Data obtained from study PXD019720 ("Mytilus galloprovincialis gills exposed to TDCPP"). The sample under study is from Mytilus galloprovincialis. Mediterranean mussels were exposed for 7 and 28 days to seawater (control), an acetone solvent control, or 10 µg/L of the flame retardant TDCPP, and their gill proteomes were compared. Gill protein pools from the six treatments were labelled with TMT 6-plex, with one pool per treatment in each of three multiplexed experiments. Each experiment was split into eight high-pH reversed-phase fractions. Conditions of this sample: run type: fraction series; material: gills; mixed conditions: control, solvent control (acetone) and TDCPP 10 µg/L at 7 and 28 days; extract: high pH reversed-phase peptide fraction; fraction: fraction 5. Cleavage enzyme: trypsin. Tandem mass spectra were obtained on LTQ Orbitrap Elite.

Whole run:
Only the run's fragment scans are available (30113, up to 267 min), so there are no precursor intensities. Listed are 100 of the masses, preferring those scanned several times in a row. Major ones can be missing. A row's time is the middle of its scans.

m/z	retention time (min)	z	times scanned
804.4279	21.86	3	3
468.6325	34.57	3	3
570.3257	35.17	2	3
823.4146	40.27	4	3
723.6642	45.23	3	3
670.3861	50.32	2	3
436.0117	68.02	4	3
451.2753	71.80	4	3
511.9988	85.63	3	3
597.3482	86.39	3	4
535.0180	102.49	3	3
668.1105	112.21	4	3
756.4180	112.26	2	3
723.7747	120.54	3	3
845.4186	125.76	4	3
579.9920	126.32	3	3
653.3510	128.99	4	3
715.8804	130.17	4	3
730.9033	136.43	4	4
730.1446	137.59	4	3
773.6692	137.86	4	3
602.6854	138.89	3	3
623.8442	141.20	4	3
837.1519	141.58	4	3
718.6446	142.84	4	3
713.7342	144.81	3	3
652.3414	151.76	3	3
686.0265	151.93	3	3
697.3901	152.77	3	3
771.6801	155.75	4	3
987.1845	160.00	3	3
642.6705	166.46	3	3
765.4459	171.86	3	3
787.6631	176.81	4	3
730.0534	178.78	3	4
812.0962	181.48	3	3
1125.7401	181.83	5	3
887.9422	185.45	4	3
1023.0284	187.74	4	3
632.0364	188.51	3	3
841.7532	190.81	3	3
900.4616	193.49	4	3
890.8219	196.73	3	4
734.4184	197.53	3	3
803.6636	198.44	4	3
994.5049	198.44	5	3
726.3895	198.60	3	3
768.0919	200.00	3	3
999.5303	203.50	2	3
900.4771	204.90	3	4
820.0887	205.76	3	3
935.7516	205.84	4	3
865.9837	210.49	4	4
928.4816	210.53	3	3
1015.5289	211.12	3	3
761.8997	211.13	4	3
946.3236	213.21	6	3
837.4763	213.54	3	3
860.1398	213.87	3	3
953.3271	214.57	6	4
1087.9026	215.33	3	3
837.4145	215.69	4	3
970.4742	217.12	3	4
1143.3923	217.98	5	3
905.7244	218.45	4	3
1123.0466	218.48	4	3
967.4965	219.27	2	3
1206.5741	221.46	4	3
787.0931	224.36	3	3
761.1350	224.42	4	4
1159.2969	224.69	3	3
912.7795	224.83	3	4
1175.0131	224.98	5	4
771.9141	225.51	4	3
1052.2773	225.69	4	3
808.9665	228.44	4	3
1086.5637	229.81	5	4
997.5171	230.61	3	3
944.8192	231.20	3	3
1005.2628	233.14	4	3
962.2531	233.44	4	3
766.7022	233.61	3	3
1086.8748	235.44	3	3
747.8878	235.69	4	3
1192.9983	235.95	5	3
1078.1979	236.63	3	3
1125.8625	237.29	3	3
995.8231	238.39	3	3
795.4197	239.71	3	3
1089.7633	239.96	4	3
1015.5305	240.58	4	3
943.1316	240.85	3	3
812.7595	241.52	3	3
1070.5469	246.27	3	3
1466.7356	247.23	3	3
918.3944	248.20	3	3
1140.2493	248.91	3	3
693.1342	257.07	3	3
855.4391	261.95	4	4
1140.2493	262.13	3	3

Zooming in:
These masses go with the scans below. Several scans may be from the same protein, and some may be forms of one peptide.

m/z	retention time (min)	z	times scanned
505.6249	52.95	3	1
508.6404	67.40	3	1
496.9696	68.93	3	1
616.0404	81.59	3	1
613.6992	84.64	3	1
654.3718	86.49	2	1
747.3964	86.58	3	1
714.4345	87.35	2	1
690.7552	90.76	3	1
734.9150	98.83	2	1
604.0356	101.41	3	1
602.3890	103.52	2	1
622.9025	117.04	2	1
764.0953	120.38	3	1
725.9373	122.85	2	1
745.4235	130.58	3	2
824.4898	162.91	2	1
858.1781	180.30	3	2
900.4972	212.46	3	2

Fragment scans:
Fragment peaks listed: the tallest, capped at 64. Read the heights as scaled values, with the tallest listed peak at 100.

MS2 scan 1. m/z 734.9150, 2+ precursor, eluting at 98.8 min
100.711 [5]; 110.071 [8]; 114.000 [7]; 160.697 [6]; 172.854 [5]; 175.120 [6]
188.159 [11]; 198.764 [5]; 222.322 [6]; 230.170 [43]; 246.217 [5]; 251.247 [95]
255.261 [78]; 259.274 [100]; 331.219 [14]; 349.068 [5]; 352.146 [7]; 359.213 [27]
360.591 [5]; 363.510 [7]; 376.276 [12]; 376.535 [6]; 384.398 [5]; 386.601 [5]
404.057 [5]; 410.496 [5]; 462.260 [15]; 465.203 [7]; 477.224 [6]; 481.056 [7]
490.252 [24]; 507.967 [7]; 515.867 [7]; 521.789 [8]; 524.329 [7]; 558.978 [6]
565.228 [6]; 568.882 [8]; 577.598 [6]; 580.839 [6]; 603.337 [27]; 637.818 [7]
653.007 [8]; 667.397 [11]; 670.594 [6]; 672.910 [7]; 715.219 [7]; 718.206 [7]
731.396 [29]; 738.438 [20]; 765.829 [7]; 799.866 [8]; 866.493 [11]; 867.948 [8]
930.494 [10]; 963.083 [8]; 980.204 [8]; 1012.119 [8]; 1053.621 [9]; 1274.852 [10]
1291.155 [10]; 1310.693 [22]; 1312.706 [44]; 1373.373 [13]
Best hit: [+229.1629]-EMLQAQYK[+229.1629] (prob. 99%)
Source protein: Coiled-coil domain-containing protein 39 (MGAL_10B087466, A0A8B6DXB5)
Explained peaks: {"230.170": "intact tag", "331.219": "a1", "359.213": "b1", "376.276": "y1", "462.260": "a2", "490.252": "b2", "603.337": "b3", "667.397": "y3", "731.396": "b4", "738.438": "y4", "866.493": "y5", "930.494": "b6"}

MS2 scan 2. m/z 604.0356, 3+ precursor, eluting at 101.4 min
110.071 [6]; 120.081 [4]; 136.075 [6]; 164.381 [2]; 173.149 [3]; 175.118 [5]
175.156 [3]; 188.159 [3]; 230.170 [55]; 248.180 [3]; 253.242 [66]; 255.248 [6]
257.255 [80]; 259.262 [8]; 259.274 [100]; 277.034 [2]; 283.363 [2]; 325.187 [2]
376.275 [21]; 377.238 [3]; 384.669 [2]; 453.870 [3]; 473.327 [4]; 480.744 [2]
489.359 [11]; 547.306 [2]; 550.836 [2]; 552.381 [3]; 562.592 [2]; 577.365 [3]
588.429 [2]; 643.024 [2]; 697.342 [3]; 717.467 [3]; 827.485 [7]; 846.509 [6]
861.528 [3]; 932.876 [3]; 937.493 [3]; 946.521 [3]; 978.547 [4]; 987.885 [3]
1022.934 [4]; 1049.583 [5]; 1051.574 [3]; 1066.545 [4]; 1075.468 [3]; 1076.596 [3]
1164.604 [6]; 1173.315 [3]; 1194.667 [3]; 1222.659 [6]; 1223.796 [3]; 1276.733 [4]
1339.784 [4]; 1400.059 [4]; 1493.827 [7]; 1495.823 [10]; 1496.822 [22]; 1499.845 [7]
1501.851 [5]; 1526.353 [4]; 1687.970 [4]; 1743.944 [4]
Best hit: [+229.1629]-FK[+229.1629]TEEEVIK[+229.1629] (prob. 90%)
Source protein: Succinate-semialdehyde dehydrogenase (MGAL_10B030456, A0A8B6FPV6)
Explained peaks: {"120.081": "imm F", "230.170": "intact tag", "376.275": "y1", "377.238": "b1", "489.359": "y2", "588.429": "y3", "717.467": "y4", "846.509": "y5", "1076.596": "y7", "1194.667": "a6", "1222.659": "b6"}

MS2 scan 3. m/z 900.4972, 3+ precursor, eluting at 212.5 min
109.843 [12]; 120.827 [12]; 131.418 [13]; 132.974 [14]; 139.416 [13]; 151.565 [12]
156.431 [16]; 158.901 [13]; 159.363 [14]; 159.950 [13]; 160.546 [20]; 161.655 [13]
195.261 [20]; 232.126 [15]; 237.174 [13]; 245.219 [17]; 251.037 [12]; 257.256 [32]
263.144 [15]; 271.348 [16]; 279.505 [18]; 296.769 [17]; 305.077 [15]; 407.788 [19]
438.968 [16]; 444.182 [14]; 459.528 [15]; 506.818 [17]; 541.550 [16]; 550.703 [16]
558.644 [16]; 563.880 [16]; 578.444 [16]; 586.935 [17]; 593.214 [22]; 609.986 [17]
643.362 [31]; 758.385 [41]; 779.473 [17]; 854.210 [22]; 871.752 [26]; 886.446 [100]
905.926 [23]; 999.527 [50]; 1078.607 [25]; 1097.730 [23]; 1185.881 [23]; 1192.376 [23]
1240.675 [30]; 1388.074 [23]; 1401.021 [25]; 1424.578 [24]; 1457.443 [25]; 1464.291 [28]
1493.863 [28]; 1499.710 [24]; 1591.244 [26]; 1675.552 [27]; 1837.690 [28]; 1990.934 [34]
Best hit: [+229.1629]-GNLEDQIIQANPVLEAFGNAK[+229.1629] (prob. 85%) or something unlisted (prob. 15%)
Source protein: Myosin heavy chain 6/7 (MGAL_10B051510, A0A8B6GIB3)
Explained peaks: {"643.362": "b4", "758.385": "b5", "886.446": "b6", "999.527": "b7", "1078.607": "y8", "1240.675": "b9"}

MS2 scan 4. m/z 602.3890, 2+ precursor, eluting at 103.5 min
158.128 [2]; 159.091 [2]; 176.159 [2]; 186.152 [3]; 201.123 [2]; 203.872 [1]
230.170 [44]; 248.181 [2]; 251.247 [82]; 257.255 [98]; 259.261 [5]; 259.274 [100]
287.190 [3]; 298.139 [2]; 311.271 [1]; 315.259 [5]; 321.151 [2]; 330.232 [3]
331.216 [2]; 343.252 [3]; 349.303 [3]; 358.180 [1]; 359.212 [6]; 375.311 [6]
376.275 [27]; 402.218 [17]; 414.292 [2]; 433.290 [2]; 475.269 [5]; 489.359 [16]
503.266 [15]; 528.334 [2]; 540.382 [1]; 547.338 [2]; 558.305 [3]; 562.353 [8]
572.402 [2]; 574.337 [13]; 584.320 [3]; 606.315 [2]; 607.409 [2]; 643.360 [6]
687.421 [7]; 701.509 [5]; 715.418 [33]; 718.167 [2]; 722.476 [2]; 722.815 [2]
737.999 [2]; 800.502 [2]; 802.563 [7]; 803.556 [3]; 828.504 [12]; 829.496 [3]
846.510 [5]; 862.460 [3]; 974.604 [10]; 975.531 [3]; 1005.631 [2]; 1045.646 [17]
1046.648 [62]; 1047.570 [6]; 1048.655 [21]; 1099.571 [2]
Best hit: [+229.1629]-GDTVLLK[+229.1629] (prob. 35%) or something unlisted (prob. 65%)
Source protein: Uncharacterized protein (MGAL_10B022156, A0A8B6FD77), if the peptide is right
Explained peaks: {"230.170": "intact tag", "287.190": "b1", "376.275": "y1", "402.218": "b2", "475.269": "a3", "489.359": "y2", "503.266": "b3", "584.320": "b4-H2O", "687.421": "a5", "701.509": "y4", "715.418": "b5", "800.502": "a6", "802.563": "y5", "828.504": "b6"}

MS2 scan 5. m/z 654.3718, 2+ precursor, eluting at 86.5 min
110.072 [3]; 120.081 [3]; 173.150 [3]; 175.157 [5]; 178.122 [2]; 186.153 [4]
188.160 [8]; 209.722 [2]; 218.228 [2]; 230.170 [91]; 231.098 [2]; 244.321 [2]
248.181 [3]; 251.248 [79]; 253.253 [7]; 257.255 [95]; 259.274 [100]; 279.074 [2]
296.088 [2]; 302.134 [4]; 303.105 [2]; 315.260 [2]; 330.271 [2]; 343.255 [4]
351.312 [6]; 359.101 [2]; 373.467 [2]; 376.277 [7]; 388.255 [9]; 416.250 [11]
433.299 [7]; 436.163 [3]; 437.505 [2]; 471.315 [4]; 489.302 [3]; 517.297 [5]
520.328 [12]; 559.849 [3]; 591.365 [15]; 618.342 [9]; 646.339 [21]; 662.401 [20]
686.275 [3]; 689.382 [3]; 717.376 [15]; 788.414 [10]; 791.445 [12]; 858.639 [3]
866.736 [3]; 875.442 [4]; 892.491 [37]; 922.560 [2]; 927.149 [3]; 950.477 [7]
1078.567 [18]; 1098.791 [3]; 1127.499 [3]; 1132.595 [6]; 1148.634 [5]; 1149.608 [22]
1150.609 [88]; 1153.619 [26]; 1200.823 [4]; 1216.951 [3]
Best hit: [+229.1629]-WTEAASGK[+229.1629] (prob. 99%)
Source protein: Succinate-semialdehyde dehydrogenase (MGAL_10B030456, A0A8B6FPV6)
Explained peaks: {"230.170": "intact tag", "302.134": "int TEA", "376.277": "y1", "388.255": "a1", "416.250": "b1", "433.299": "y2", "489.302": "a2", "517.297": "b2", "520.328": "y3", "591.365": "y4", "618.342": "a3", "646.339": "b3", "662.401": "y5", "689.382": "a4", "717.376": "b4", "788.414": "b5", "791.445": "y6", "875.442": "b6", "892.491": "y7"}

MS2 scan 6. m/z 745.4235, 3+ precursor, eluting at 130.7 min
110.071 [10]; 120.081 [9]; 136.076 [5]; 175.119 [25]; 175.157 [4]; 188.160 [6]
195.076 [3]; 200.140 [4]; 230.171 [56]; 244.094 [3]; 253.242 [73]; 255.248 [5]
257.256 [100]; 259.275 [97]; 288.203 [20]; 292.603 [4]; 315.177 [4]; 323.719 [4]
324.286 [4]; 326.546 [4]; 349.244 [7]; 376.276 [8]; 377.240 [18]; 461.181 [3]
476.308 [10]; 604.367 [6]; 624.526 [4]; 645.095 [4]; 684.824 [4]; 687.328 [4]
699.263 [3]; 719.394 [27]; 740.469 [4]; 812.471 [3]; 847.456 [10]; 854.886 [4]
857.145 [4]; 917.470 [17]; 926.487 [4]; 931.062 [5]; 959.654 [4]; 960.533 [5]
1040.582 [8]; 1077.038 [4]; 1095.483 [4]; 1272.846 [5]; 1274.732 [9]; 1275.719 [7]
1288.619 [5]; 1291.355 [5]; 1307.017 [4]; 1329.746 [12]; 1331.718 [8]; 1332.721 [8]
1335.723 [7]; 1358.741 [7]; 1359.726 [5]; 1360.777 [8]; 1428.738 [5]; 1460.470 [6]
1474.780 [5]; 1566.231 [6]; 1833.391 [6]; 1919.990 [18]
Best hit: [+229.1629]-FVQDQLK[+229.1629]GDNITELR (prob. 99%)
Source protein: Trafficking protein particle complex subunit (MGAL_10B081692, A0A8B6CEK4)
Explained peaks: {"120.081": "imm F", "175.119": "y1", "230.171": "intact tag", "288.203": "y2", "349.244": "a1", "377.240": "b1", "476.308": "b2", "604.367": "b3", "719.394": "b4", "847.456": "b5", "917.470": "y8", "960.533": "b6", "1274.732": "y9"}

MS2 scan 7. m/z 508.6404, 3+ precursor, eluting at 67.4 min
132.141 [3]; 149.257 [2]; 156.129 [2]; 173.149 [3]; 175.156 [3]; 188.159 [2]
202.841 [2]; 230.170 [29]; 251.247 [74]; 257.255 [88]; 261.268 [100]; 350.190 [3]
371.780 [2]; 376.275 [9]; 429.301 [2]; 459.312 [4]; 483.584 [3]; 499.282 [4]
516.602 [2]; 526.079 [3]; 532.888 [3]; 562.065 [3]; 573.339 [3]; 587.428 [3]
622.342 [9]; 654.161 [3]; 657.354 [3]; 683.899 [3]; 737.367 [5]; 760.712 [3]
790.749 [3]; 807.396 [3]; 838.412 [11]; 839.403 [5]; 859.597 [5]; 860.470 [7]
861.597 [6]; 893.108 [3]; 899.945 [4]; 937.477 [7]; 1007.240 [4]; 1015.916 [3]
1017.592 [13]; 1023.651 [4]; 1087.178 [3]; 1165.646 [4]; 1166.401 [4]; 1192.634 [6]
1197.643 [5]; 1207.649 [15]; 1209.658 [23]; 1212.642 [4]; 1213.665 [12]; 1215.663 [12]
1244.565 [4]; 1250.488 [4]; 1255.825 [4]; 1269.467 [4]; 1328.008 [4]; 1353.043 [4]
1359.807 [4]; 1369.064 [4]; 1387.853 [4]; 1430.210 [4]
Best hit: [+229.1629]-K[+229.1629]VTDDMK[+229.1629] (prob. 90%)
Source protein: Adenylyl cyclase-associated protein (MGAL_10B040903, A0A8B6D2D4)
Explained peaks: {"230.170": "intact tag", "376.275": "y1", "587.428": "b1", "622.342": "y3", "737.367": "y4", "838.412": "y5", "937.477": "y6", "1017.592": "b5"}

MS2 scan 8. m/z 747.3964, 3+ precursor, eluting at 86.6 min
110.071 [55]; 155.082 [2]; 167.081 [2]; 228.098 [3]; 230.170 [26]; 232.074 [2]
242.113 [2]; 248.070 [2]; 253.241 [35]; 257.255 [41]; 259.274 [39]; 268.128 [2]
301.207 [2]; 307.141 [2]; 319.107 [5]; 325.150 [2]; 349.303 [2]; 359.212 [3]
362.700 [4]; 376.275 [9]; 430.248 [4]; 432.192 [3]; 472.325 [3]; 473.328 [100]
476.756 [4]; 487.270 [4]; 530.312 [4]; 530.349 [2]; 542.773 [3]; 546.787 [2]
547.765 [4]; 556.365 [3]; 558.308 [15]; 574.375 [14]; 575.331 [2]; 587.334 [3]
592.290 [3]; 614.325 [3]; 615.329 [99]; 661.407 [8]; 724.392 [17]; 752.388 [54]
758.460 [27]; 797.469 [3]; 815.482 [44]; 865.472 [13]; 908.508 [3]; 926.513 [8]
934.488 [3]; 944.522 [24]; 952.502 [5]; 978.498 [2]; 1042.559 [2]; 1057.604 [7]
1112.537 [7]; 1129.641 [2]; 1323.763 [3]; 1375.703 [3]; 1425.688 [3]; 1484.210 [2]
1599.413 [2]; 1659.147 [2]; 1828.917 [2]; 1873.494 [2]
Best hit: [+229.1629]-EAGAGHLSC[+57.0215]AIEGPSTPK[+229.1629] (prob. 99%)
Source protein: Filamin (MGAL_10B076693, A0A8B6H907)
Explained peaks: {"110.071": "imm H", "155.082": "int GP", "230.170": "intact tag", "232.074": "int C[+57.0215]A", "242.113": "int GPS", "248.070": "int SC[+57.0215]", "319.107": "int SC[+57.0215]A", "359.212": "b1", "376.275": "y1", "430.248": "b2", "432.192": "int LSC[+57.0215]A", "473.328": "y2", "476.756": "b8 2+", "487.270": "b3", "530.312": "a4", "547.765": "b9-H2O 2+", "556.365": "y3-H2O", "558.308": "b4", "574.375": "y3", "587.334": "a5", "592.290": "b10 2+", "615.329": "b5", "661.407": "y4", "724.392": "a6", "752.388": "b6", "758.460": "y5", "797.469": "y6-H2O", "815.482": "y6", "865.472": "b7", "926.513": "y7-H2O", "934.488": "b8-H2O", "944.522": "y7", "952.502": "b8", "1057.604": "y8", "1112.537": "b9", "1375.703": "y11", "1425.688": "b12"}

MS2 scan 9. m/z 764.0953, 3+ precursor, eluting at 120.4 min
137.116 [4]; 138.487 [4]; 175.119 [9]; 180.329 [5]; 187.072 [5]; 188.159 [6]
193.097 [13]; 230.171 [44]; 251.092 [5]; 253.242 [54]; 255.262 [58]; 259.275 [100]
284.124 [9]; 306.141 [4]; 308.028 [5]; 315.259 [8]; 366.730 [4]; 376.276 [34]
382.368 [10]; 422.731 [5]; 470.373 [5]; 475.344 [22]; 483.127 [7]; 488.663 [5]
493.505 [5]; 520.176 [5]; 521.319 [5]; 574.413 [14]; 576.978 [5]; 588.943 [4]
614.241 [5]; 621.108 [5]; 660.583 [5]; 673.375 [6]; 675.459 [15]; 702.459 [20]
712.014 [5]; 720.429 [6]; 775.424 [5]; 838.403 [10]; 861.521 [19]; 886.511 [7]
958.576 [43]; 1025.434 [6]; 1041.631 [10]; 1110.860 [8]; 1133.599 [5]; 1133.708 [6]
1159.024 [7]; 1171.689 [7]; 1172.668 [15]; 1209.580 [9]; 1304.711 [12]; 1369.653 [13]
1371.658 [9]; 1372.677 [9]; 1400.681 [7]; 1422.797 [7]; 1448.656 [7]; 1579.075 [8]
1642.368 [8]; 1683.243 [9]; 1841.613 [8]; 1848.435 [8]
Best hit: [+229.1629]-K[+229.1629]DPLEMC[+57.0215]PGETVVK[+229.1629] (prob. 99%)
Source protein: Regulator of chromosome condensation (MGAL_10B016071, A0A8B6D7C8)
Explained peaks: {"230.171": "intact tag", "284.124": "int PGE", "376.276": "y1", "475.344": "y2", "521.319": "b5 2+", "574.413": "y3", "675.459": "y4", "702.459": "b2", "861.521": "y6", "958.576": "y7", "1041.631": "b5", "1172.668": "b6"}

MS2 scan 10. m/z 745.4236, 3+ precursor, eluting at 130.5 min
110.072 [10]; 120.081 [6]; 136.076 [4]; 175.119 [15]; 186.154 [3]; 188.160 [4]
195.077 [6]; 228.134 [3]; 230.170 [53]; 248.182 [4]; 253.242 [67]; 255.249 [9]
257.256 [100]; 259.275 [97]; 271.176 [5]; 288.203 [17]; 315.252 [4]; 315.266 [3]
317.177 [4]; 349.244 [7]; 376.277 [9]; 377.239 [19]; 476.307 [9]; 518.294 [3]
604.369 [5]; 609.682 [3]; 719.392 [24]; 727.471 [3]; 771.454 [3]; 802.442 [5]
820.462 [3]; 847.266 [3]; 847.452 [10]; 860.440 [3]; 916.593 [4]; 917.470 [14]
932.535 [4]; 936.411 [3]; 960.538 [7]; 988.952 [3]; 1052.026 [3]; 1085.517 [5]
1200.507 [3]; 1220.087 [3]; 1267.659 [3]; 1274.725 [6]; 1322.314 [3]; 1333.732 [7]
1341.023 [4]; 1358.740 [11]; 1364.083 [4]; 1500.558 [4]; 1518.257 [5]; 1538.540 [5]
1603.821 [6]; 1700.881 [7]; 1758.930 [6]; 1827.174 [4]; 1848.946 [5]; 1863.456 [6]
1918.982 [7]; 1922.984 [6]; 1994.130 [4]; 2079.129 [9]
Same precursor as scan 6 and at about the same time. Recurring here: that scan's b3, b4, b5, b6, y1, y2, y8 and y9.
Best hit: [+229.1629]-FVQDQLK[+229.1629]GDNITELR (prob. 99%)
Source protein: Trafficking protein particle complex subunit (MGAL_10B081692, A0A8B6CEK4)
Explained peaks: {"120.081": "imm F", "175.119": "y1", "230.170": "intact tag", "271.176": "y2-NH3", "288.203": "y2", "349.244": "a1", "377.239": "b1", "476.307": "b2", "518.294": "y4", "604.369": "b3", "719.392": "b4", "802.442": "b10 2+", "847.452": "b5", "860.440": "y7", "917.470": "y8", "932.535": "a6", "960.538": "b6", "1274.725": "y9"}

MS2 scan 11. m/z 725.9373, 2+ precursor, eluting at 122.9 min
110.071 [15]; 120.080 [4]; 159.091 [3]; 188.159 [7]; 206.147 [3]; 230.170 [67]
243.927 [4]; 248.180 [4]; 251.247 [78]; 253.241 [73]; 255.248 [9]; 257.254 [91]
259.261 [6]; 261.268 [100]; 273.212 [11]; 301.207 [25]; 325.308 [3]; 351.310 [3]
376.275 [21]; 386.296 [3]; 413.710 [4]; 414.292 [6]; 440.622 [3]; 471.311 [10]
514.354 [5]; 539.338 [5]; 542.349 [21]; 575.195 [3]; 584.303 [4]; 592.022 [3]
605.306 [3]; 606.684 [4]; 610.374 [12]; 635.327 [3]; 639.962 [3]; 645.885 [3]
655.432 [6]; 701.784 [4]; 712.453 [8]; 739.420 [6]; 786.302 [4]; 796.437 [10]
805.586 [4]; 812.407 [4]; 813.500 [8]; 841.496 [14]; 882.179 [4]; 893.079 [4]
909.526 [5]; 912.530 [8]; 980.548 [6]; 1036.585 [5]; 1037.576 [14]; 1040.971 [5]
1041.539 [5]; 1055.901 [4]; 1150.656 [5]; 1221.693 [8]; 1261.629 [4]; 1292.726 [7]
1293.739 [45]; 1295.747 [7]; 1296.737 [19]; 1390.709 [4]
Best hit: [+229.1629]-ALGALGEAYK[+229.1629] (prob. 99%)
Source protein: Intraflagellar transport protein 140 (MGAL_10B061894, A0A8B6CC91)
Explained peaks: {"230.170": "intact tag", "273.212": "a1", "301.207": "b1", "376.275": "y1", "386.296": "a2", "414.292": "b2", "471.311": "b3", "514.354": "a4", "539.338": "y2", "542.349": "b4", "610.374": "y3", "655.432": "b5", "712.453": "b6", "739.420": "y4", "796.437": "y5", "813.500": "a7", "841.496": "b7", "909.526": "y6", "912.530": "b8", "980.548": "y7", "1037.576": "y8", "1150.656": "y9"}

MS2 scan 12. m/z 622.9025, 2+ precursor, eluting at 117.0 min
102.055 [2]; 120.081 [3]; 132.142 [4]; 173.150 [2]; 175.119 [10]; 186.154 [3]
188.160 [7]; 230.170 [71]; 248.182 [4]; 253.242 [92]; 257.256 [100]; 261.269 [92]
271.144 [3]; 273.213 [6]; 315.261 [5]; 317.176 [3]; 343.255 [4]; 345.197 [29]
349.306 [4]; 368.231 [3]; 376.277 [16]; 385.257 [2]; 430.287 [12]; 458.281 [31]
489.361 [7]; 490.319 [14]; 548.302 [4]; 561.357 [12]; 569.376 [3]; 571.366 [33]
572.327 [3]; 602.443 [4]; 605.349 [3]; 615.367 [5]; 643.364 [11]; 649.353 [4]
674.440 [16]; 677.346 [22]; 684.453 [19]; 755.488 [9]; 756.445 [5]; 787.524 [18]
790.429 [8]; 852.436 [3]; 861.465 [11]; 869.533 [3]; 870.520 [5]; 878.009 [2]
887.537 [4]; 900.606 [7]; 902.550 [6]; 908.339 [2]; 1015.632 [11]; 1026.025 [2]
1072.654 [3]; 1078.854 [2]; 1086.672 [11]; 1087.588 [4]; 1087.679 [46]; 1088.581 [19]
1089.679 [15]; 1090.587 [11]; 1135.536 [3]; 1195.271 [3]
Best hit: [+229.1629]-DILLANK[+229.1629] (prob. 98%)
Source protein: 60S acidic ribosomal protein P0 (p0, B6ZCB2)
Explained peaks: {"230.170": "intact tag", "345.197": "b1", "376.277": "y1", "430.287": "a2", "458.281": "b2", "490.319": "y2", "561.357": "y3", "571.366": "b3", "674.440": "y4", "684.453": "b4", "755.488": "b5", "787.524": "y5", "869.533": "b6", "900.606": "y6"}

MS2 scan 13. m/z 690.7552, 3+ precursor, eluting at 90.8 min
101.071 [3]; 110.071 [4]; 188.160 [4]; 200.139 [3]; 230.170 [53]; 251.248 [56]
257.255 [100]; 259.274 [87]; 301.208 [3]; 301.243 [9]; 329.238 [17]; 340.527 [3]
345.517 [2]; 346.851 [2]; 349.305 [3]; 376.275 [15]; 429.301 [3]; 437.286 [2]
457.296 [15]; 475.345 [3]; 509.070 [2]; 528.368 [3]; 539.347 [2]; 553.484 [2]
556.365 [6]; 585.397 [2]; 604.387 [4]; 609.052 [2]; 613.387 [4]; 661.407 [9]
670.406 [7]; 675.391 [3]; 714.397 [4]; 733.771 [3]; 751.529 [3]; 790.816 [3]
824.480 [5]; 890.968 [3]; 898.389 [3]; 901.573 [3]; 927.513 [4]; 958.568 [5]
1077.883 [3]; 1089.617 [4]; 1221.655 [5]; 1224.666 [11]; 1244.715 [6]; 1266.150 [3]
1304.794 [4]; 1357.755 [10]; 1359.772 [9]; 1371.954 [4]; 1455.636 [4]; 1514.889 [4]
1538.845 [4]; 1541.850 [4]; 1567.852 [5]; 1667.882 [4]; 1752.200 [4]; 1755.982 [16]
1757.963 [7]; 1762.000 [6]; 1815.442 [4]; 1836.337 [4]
Best hit: [+229.1629]-VQVGGPGVEK[+229.1629]GEVK[+229.1629] (prob. 99%)
Source protein: Filamin (MGAL_10B076693, A0A8B6H907)
Explained peaks: {"101.071": "imm Q", "230.170": "intact tag", "301.243": "a1", "329.238": "b1", "376.275": "y1", "429.301": "a2", "457.296": "b2", "475.345": "y2", "528.368": "a3", "556.365": "b3", "604.387": "y3", "613.387": "b4", "661.407": "y4", "670.406": "b5", "824.480": "b7", "1514.889": "y11"}

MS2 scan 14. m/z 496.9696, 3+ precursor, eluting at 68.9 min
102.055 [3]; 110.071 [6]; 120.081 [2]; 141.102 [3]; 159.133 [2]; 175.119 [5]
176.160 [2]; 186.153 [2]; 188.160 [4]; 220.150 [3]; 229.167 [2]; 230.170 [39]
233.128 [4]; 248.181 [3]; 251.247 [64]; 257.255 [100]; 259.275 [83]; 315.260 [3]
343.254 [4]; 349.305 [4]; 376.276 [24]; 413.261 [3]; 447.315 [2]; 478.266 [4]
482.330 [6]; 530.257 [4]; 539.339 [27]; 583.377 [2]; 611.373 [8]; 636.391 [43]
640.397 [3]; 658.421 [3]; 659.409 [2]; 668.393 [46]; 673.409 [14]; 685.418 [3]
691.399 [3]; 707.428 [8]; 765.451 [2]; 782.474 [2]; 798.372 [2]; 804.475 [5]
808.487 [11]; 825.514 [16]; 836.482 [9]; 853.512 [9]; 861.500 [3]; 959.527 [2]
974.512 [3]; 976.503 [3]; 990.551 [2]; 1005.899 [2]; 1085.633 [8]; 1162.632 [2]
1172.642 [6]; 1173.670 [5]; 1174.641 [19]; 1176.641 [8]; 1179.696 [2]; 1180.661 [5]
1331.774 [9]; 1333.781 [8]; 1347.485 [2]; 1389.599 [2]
Best hit: [+229.1629]-LREGPAPYK[+229.1629] (prob. 99%)
Source protein: Adenylyl cyclase-associated protein (MGAL_10B040903, A0A8B6D2D4)
Explained peaks: {"102.055": "imm E", "230.170": "intact tag", "315.260": "a1", "343.254": "b1", "376.276": "y1", "482.330": "b2-NH3", "539.339": "y2", "611.373": "b3-NH3", "636.391": "y3", "668.393": "b4-NH3", "685.418": "b4", "707.428": "y4", "765.451": "b5-NH3", "782.474": "b5", "804.475": "y5", "825.514": "a6", "836.482": "b6-NH3", "853.512": "b6", "861.500": "y6", "990.551": "y7"}

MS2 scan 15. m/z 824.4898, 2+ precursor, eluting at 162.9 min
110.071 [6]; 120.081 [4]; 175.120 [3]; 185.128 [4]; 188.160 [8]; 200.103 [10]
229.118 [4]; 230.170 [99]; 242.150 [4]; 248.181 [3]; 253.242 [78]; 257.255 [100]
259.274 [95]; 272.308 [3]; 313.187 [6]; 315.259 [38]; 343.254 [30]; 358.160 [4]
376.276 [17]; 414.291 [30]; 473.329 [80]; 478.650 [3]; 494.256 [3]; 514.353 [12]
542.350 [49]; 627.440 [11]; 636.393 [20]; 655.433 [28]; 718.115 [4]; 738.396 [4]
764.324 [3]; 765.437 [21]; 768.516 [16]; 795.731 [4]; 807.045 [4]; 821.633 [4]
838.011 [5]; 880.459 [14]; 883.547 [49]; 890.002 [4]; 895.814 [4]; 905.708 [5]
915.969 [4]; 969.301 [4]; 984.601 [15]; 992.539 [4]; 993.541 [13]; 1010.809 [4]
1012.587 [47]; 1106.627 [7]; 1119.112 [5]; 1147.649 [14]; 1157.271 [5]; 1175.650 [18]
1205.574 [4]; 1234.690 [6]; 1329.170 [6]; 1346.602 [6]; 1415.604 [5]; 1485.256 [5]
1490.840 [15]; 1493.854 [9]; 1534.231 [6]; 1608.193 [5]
Best hit: [+229.1629]-IAQLLDEYPK[+229.1629] (prob. 99%)
Source protein: 60S acidic ribosomal protein P0 (p0, B6ZCB2)
Explained peaks: {"200.103": "int AQ", "229.118": "int LD", "230.170": "intact tag", "242.150": "int QL", "313.187": "int AQL", "315.259": "a1", "343.254": "b1", "358.160": "int LDE", "376.276": "y1", "414.291": "b2", "473.329": "y2", "514.353": "a3", "542.350": "b3", "627.440": "a4", "636.393": "y3", "655.433": "b4", "765.437": "y4", "768.516": "b5", "880.459": "y5", "883.547": "b6", "993.541": "y6", "1012.587": "b7", "1106.627": "y7", "1147.649": "a8", "1175.650": "b8", "1234.690": "y8"}

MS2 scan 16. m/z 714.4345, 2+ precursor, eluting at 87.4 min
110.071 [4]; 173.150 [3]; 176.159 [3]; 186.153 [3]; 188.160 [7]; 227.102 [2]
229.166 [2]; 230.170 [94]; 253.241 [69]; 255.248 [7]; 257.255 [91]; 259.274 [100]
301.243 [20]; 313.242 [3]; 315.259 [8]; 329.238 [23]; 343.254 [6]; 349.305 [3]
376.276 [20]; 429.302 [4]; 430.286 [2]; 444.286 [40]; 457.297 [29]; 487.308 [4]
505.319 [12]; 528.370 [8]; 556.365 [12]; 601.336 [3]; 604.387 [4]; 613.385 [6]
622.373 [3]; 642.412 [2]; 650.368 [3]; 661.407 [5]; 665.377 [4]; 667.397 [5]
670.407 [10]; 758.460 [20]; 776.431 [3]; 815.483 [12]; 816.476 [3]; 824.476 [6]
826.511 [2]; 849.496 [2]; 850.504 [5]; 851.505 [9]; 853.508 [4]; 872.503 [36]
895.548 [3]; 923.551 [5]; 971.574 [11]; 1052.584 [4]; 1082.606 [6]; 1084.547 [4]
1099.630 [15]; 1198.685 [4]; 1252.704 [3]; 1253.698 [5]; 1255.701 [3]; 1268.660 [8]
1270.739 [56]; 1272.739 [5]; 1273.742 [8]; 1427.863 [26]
Compared with scan 13, this peptide measures about 642.39 Da lighter. Shared peaks include scan 13's b1, b2, b3, b4, b5, b7 and y1. Moved by the same mass: scan 13's y11 to 872.503 (y7 here).
Best hit: [+229.1629]-VQVGGPGVEK[+229.1629] (prob. 99%)
Source protein: Filamin (MGAL_10B076693, A0A8B6H907)
Explained peaks: {"230.170": "intact tag", "301.243": "a1", "329.238": "b1", "376.276": "y1", "429.302": "a2", "457.297": "b2", "487.308": "y2-H2O", "505.319": "y2", "528.370": "a3", "556.365": "b3", "604.387": "y3", "613.385": "b4", "642.412": "a5", "661.407": "y4", "670.407": "b5", "758.460": "y5", "815.483": "y6", "824.476": "b7", "872.503": "y7", "923.551": "b8", "971.574": "y8", "1052.584": "b9", "1082.606": "y9-NH3", "1099.630": "y9", "1427.863": "precursor"}

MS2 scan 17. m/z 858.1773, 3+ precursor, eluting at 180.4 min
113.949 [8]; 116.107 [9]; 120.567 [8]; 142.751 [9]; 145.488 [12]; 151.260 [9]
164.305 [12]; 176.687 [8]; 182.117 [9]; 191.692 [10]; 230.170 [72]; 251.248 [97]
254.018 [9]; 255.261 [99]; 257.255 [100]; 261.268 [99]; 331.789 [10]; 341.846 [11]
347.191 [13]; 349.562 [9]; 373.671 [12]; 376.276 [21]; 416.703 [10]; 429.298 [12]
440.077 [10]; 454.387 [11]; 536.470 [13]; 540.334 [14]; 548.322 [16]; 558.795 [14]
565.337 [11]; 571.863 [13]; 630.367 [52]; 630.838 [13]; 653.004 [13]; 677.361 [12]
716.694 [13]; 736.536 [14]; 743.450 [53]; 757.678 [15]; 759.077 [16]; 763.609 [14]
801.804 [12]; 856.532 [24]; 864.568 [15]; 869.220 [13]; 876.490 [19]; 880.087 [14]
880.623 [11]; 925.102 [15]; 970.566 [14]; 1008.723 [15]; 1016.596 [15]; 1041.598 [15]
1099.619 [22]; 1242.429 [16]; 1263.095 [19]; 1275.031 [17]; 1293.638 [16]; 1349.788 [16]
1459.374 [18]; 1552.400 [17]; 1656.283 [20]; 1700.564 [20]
Best hit: [+229.1629]-GTIEILNEVNLIK[+229.1629]EGDK[+229.1629] (prob. 99%)
Source protein: 60S acidic ribosomal protein P0 (p0, B6ZCB2)
Explained peaks: {"230.170": "intact tag", "376.276": "y1", "548.322": "y3", "630.367": "b4", "677.361": "y4", "743.450": "b5", "856.532": "b6", "970.566": "b7", "1016.596": "y5-H2O", "1041.598": "b15 2+", "1099.619": "b8"}

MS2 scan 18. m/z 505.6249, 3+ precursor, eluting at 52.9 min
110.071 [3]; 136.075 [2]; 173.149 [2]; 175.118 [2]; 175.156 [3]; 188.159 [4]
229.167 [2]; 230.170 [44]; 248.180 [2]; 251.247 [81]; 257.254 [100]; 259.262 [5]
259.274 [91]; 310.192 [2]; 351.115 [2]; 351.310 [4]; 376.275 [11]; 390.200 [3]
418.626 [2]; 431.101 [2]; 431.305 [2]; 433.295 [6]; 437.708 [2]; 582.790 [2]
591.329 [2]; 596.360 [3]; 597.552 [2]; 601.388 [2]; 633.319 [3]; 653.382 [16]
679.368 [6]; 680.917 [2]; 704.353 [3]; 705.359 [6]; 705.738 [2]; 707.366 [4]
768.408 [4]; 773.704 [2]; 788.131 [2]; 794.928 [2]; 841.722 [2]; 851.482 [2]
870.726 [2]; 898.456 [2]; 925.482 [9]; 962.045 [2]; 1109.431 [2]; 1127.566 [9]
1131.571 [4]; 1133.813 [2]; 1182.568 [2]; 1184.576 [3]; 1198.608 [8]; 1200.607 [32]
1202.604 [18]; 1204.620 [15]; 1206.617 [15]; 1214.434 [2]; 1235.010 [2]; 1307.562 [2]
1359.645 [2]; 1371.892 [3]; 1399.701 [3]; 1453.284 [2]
Best hit: [+229.1629]-C[+57.0215]K[+229.1629]DGYGK[+229.1629] (prob. 90%)
Source protein: Uncharacterized protein (MGAL_10B001637, A0A8B6CB58)
Explained peaks: {"136.075": "imm Y", "230.170": "intact tag", "376.275": "y1", "390.200": "b1", "433.295": "y2", "596.360": "y3", "653.382": "y4", "768.408": "y5"}

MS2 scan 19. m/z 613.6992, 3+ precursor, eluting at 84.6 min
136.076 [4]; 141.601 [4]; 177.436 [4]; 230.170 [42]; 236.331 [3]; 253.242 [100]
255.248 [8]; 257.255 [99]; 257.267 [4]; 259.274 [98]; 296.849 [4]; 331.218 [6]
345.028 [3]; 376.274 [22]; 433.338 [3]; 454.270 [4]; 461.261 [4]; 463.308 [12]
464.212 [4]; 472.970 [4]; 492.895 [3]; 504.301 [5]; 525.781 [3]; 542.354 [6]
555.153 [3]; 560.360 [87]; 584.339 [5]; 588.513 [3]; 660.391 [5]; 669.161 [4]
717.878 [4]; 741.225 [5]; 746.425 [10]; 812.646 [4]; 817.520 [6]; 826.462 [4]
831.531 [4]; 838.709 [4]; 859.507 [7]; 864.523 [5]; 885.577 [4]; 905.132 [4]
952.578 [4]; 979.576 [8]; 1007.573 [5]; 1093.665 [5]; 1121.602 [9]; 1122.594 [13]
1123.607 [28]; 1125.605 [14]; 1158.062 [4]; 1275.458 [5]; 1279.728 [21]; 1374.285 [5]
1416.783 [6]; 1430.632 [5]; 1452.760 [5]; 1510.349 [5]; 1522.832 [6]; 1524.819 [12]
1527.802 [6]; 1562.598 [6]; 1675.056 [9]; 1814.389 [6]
Best hit: [+229.1629]-TK[+229.1629]EYLADPSK[+229.1629] (prob. 99%)
Source protein: 60S acidic ribosomal protein P0 (p0, B6ZCB2)
Explained peaks: {"136.076": "imm Y", "230.170": "intact tag", "331.218": "b1", "376.274": "y1", "463.308": "y2", "542.354": "y3-H2O", "560.360": "y3", "746.425": "y5", "817.520": "b3", "859.507": "y6", "1093.665": "b5", "1279.728": "b7"}

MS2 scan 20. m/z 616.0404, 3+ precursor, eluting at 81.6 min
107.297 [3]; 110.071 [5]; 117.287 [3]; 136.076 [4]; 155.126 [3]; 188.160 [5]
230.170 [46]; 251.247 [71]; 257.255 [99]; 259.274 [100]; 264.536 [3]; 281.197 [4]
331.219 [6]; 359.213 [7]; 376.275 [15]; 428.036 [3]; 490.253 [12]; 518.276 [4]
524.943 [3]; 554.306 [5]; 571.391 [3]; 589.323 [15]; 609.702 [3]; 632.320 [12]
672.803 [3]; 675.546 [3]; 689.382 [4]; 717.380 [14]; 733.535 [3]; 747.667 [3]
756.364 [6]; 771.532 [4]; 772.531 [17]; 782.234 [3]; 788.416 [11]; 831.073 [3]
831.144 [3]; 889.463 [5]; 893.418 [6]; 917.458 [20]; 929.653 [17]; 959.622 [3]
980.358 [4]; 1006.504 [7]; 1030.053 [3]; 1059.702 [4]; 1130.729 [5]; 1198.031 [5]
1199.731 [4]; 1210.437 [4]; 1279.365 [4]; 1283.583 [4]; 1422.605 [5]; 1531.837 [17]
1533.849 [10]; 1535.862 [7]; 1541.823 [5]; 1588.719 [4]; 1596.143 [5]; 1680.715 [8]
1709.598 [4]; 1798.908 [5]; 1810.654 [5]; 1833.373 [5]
Best hit: [+229.1629]-EMVQAEPVK[+229.1629]K[+229.1629] (prob. 99%)
Source protein: Filamin (MGAL_10B076693, A0A8B6H907)
Explained peaks: {"230.170": "intact tag", "331.219": "a1", "359.213": "b1", "376.275": "y1", "490.253": "b2", "589.323": "b3", "689.382": "a4", "717.380": "b4", "733.535": "y2", "788.416": "b5", "889.463": "a6", "917.458": "b6", "929.653": "y4"}

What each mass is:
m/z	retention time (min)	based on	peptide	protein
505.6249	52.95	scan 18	[+229.1629]-C[+57.0215]K[+229.1629]DGYGK[+229.1629]	Uncharacterized protein (A0A8B6CB58)
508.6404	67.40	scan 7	[+229.1629]-K[+229.1629]VTDDMK[+229.1629]	Adenylyl cyclase-associated protein (A0A8B6D2D4)
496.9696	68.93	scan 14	[+229.1629]-LREGPAPYK[+229.1629]	Adenylyl cyclase-associated protein (A0A8B6D2D4)
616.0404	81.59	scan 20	[+229.1629]-EMVQAEPVK[+229.1629]K[+229.1629]	Filamin (A0A8B6H907)
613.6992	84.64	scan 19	[+229.1629]-TK[+229.1629]EYLADPSK[+229.1629]	60S acidic ribosomal protein P0 (B6ZCB2)
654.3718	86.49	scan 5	[+229.1629]-WTEAASGK[+229.1629]	Succinate-semialdehyde dehydrogenase (A0A8B6FPV6)
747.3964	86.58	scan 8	[+229.1629]-EAGAGHLSC[+57.0215]AIEGPSTPK[+229.1629]	Filamin (A0A8B6H907)
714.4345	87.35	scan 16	[+229.1629]-VQVGGPGVEK[+229.1629]	Filamin (A0A8B6H907)
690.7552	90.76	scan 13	[+229.1629]-VQVGGPGVEK[+229.1629]GEVK[+229.1629]	Filamin (A0A8B6H907)
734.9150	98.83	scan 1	[+229.1629]-EMLQAQYK[+229.1629]	Coiled-coil domain-containing protein 39 (A0A8B6DXB5)
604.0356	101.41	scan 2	[+229.1629]-FK[+229.1629]TEEEVIK[+229.1629]	Succinate-semialdehyde dehydrogenase (A0A8B6FPV6)
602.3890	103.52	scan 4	[+229.1629]-GDTVLLK[+229.1629] (only a guess)	Uncharacterized protein (A0A8B6FD77), if the peptide is right
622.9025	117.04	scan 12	[+229.1629]-DILLANK[+229.1629]	60S acidic ribosomal protein P0 (B6ZCB2)
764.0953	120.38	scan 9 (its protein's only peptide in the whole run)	[+229.1629]-K[+229.1629]DPLEMC[+57.0215]PGETVVK[+229.1629]	Regulator of chromosome condensation (A0A8B6D7C8) (rests on one peptide)
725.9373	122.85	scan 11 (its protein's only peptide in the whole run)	[+229.1629]-ALGALGEAYK[+229.1629]	Intraflagellar transport protein 140 (A0A8B6CC91) (rests on one peptide)
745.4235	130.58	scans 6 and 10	[+229.1629]-FVQDQLK[+229.1629]GDNITELR	Trafficking protein particle complex subunit (A0A8B6CEK4)
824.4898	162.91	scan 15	[+229.1629]-IAQLLDEYPK[+229.1629]	60S acidic ribosomal protein P0 (B6ZCB2)
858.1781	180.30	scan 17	[+229.1629]-GTIEILNEVNLIK[+229.1629]EGDK[+229.1629]	60S acidic ribosomal protein P0 (B6ZCB2)
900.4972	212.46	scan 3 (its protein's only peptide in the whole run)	[+229.1629]-GNLEDQIIQANPVLEAFGNAK[+229.1629]	Myosin heavy chain 6/7 (A0A8B6GIB3) (rests on one peptide)

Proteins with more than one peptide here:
- Scans 2 and 5: 2 peptides of Succinate-semialdehyde dehydrogenase (MGAL_10B030456, A0A8B6FPV6). These scans cover residues 51-58 and 431-439 of its 517 residues.
- Scans 7 and 14: 2 peptides of Adenylyl cyclase-associated protein (MGAL_10B040903, A0A8B6D2D4). These scans cover residues 181-187 and 194-202 of its 388 residues.
- Scans 8, 13, 16 and 20: 4 peptides of Filamin (MGAL_10B076693, A0A8B6H907). These scans cover residues 361-370, 455-468 and 479-496 of its 855 residues.
- Scans 12, 15, 17 and 19: 4 peptides of 60S acidic ribosomal protein P0 (p0, B6ZCB2). These scans cover residues 17-26, 100-106, 150-166 and 265-274 of its 315 residues.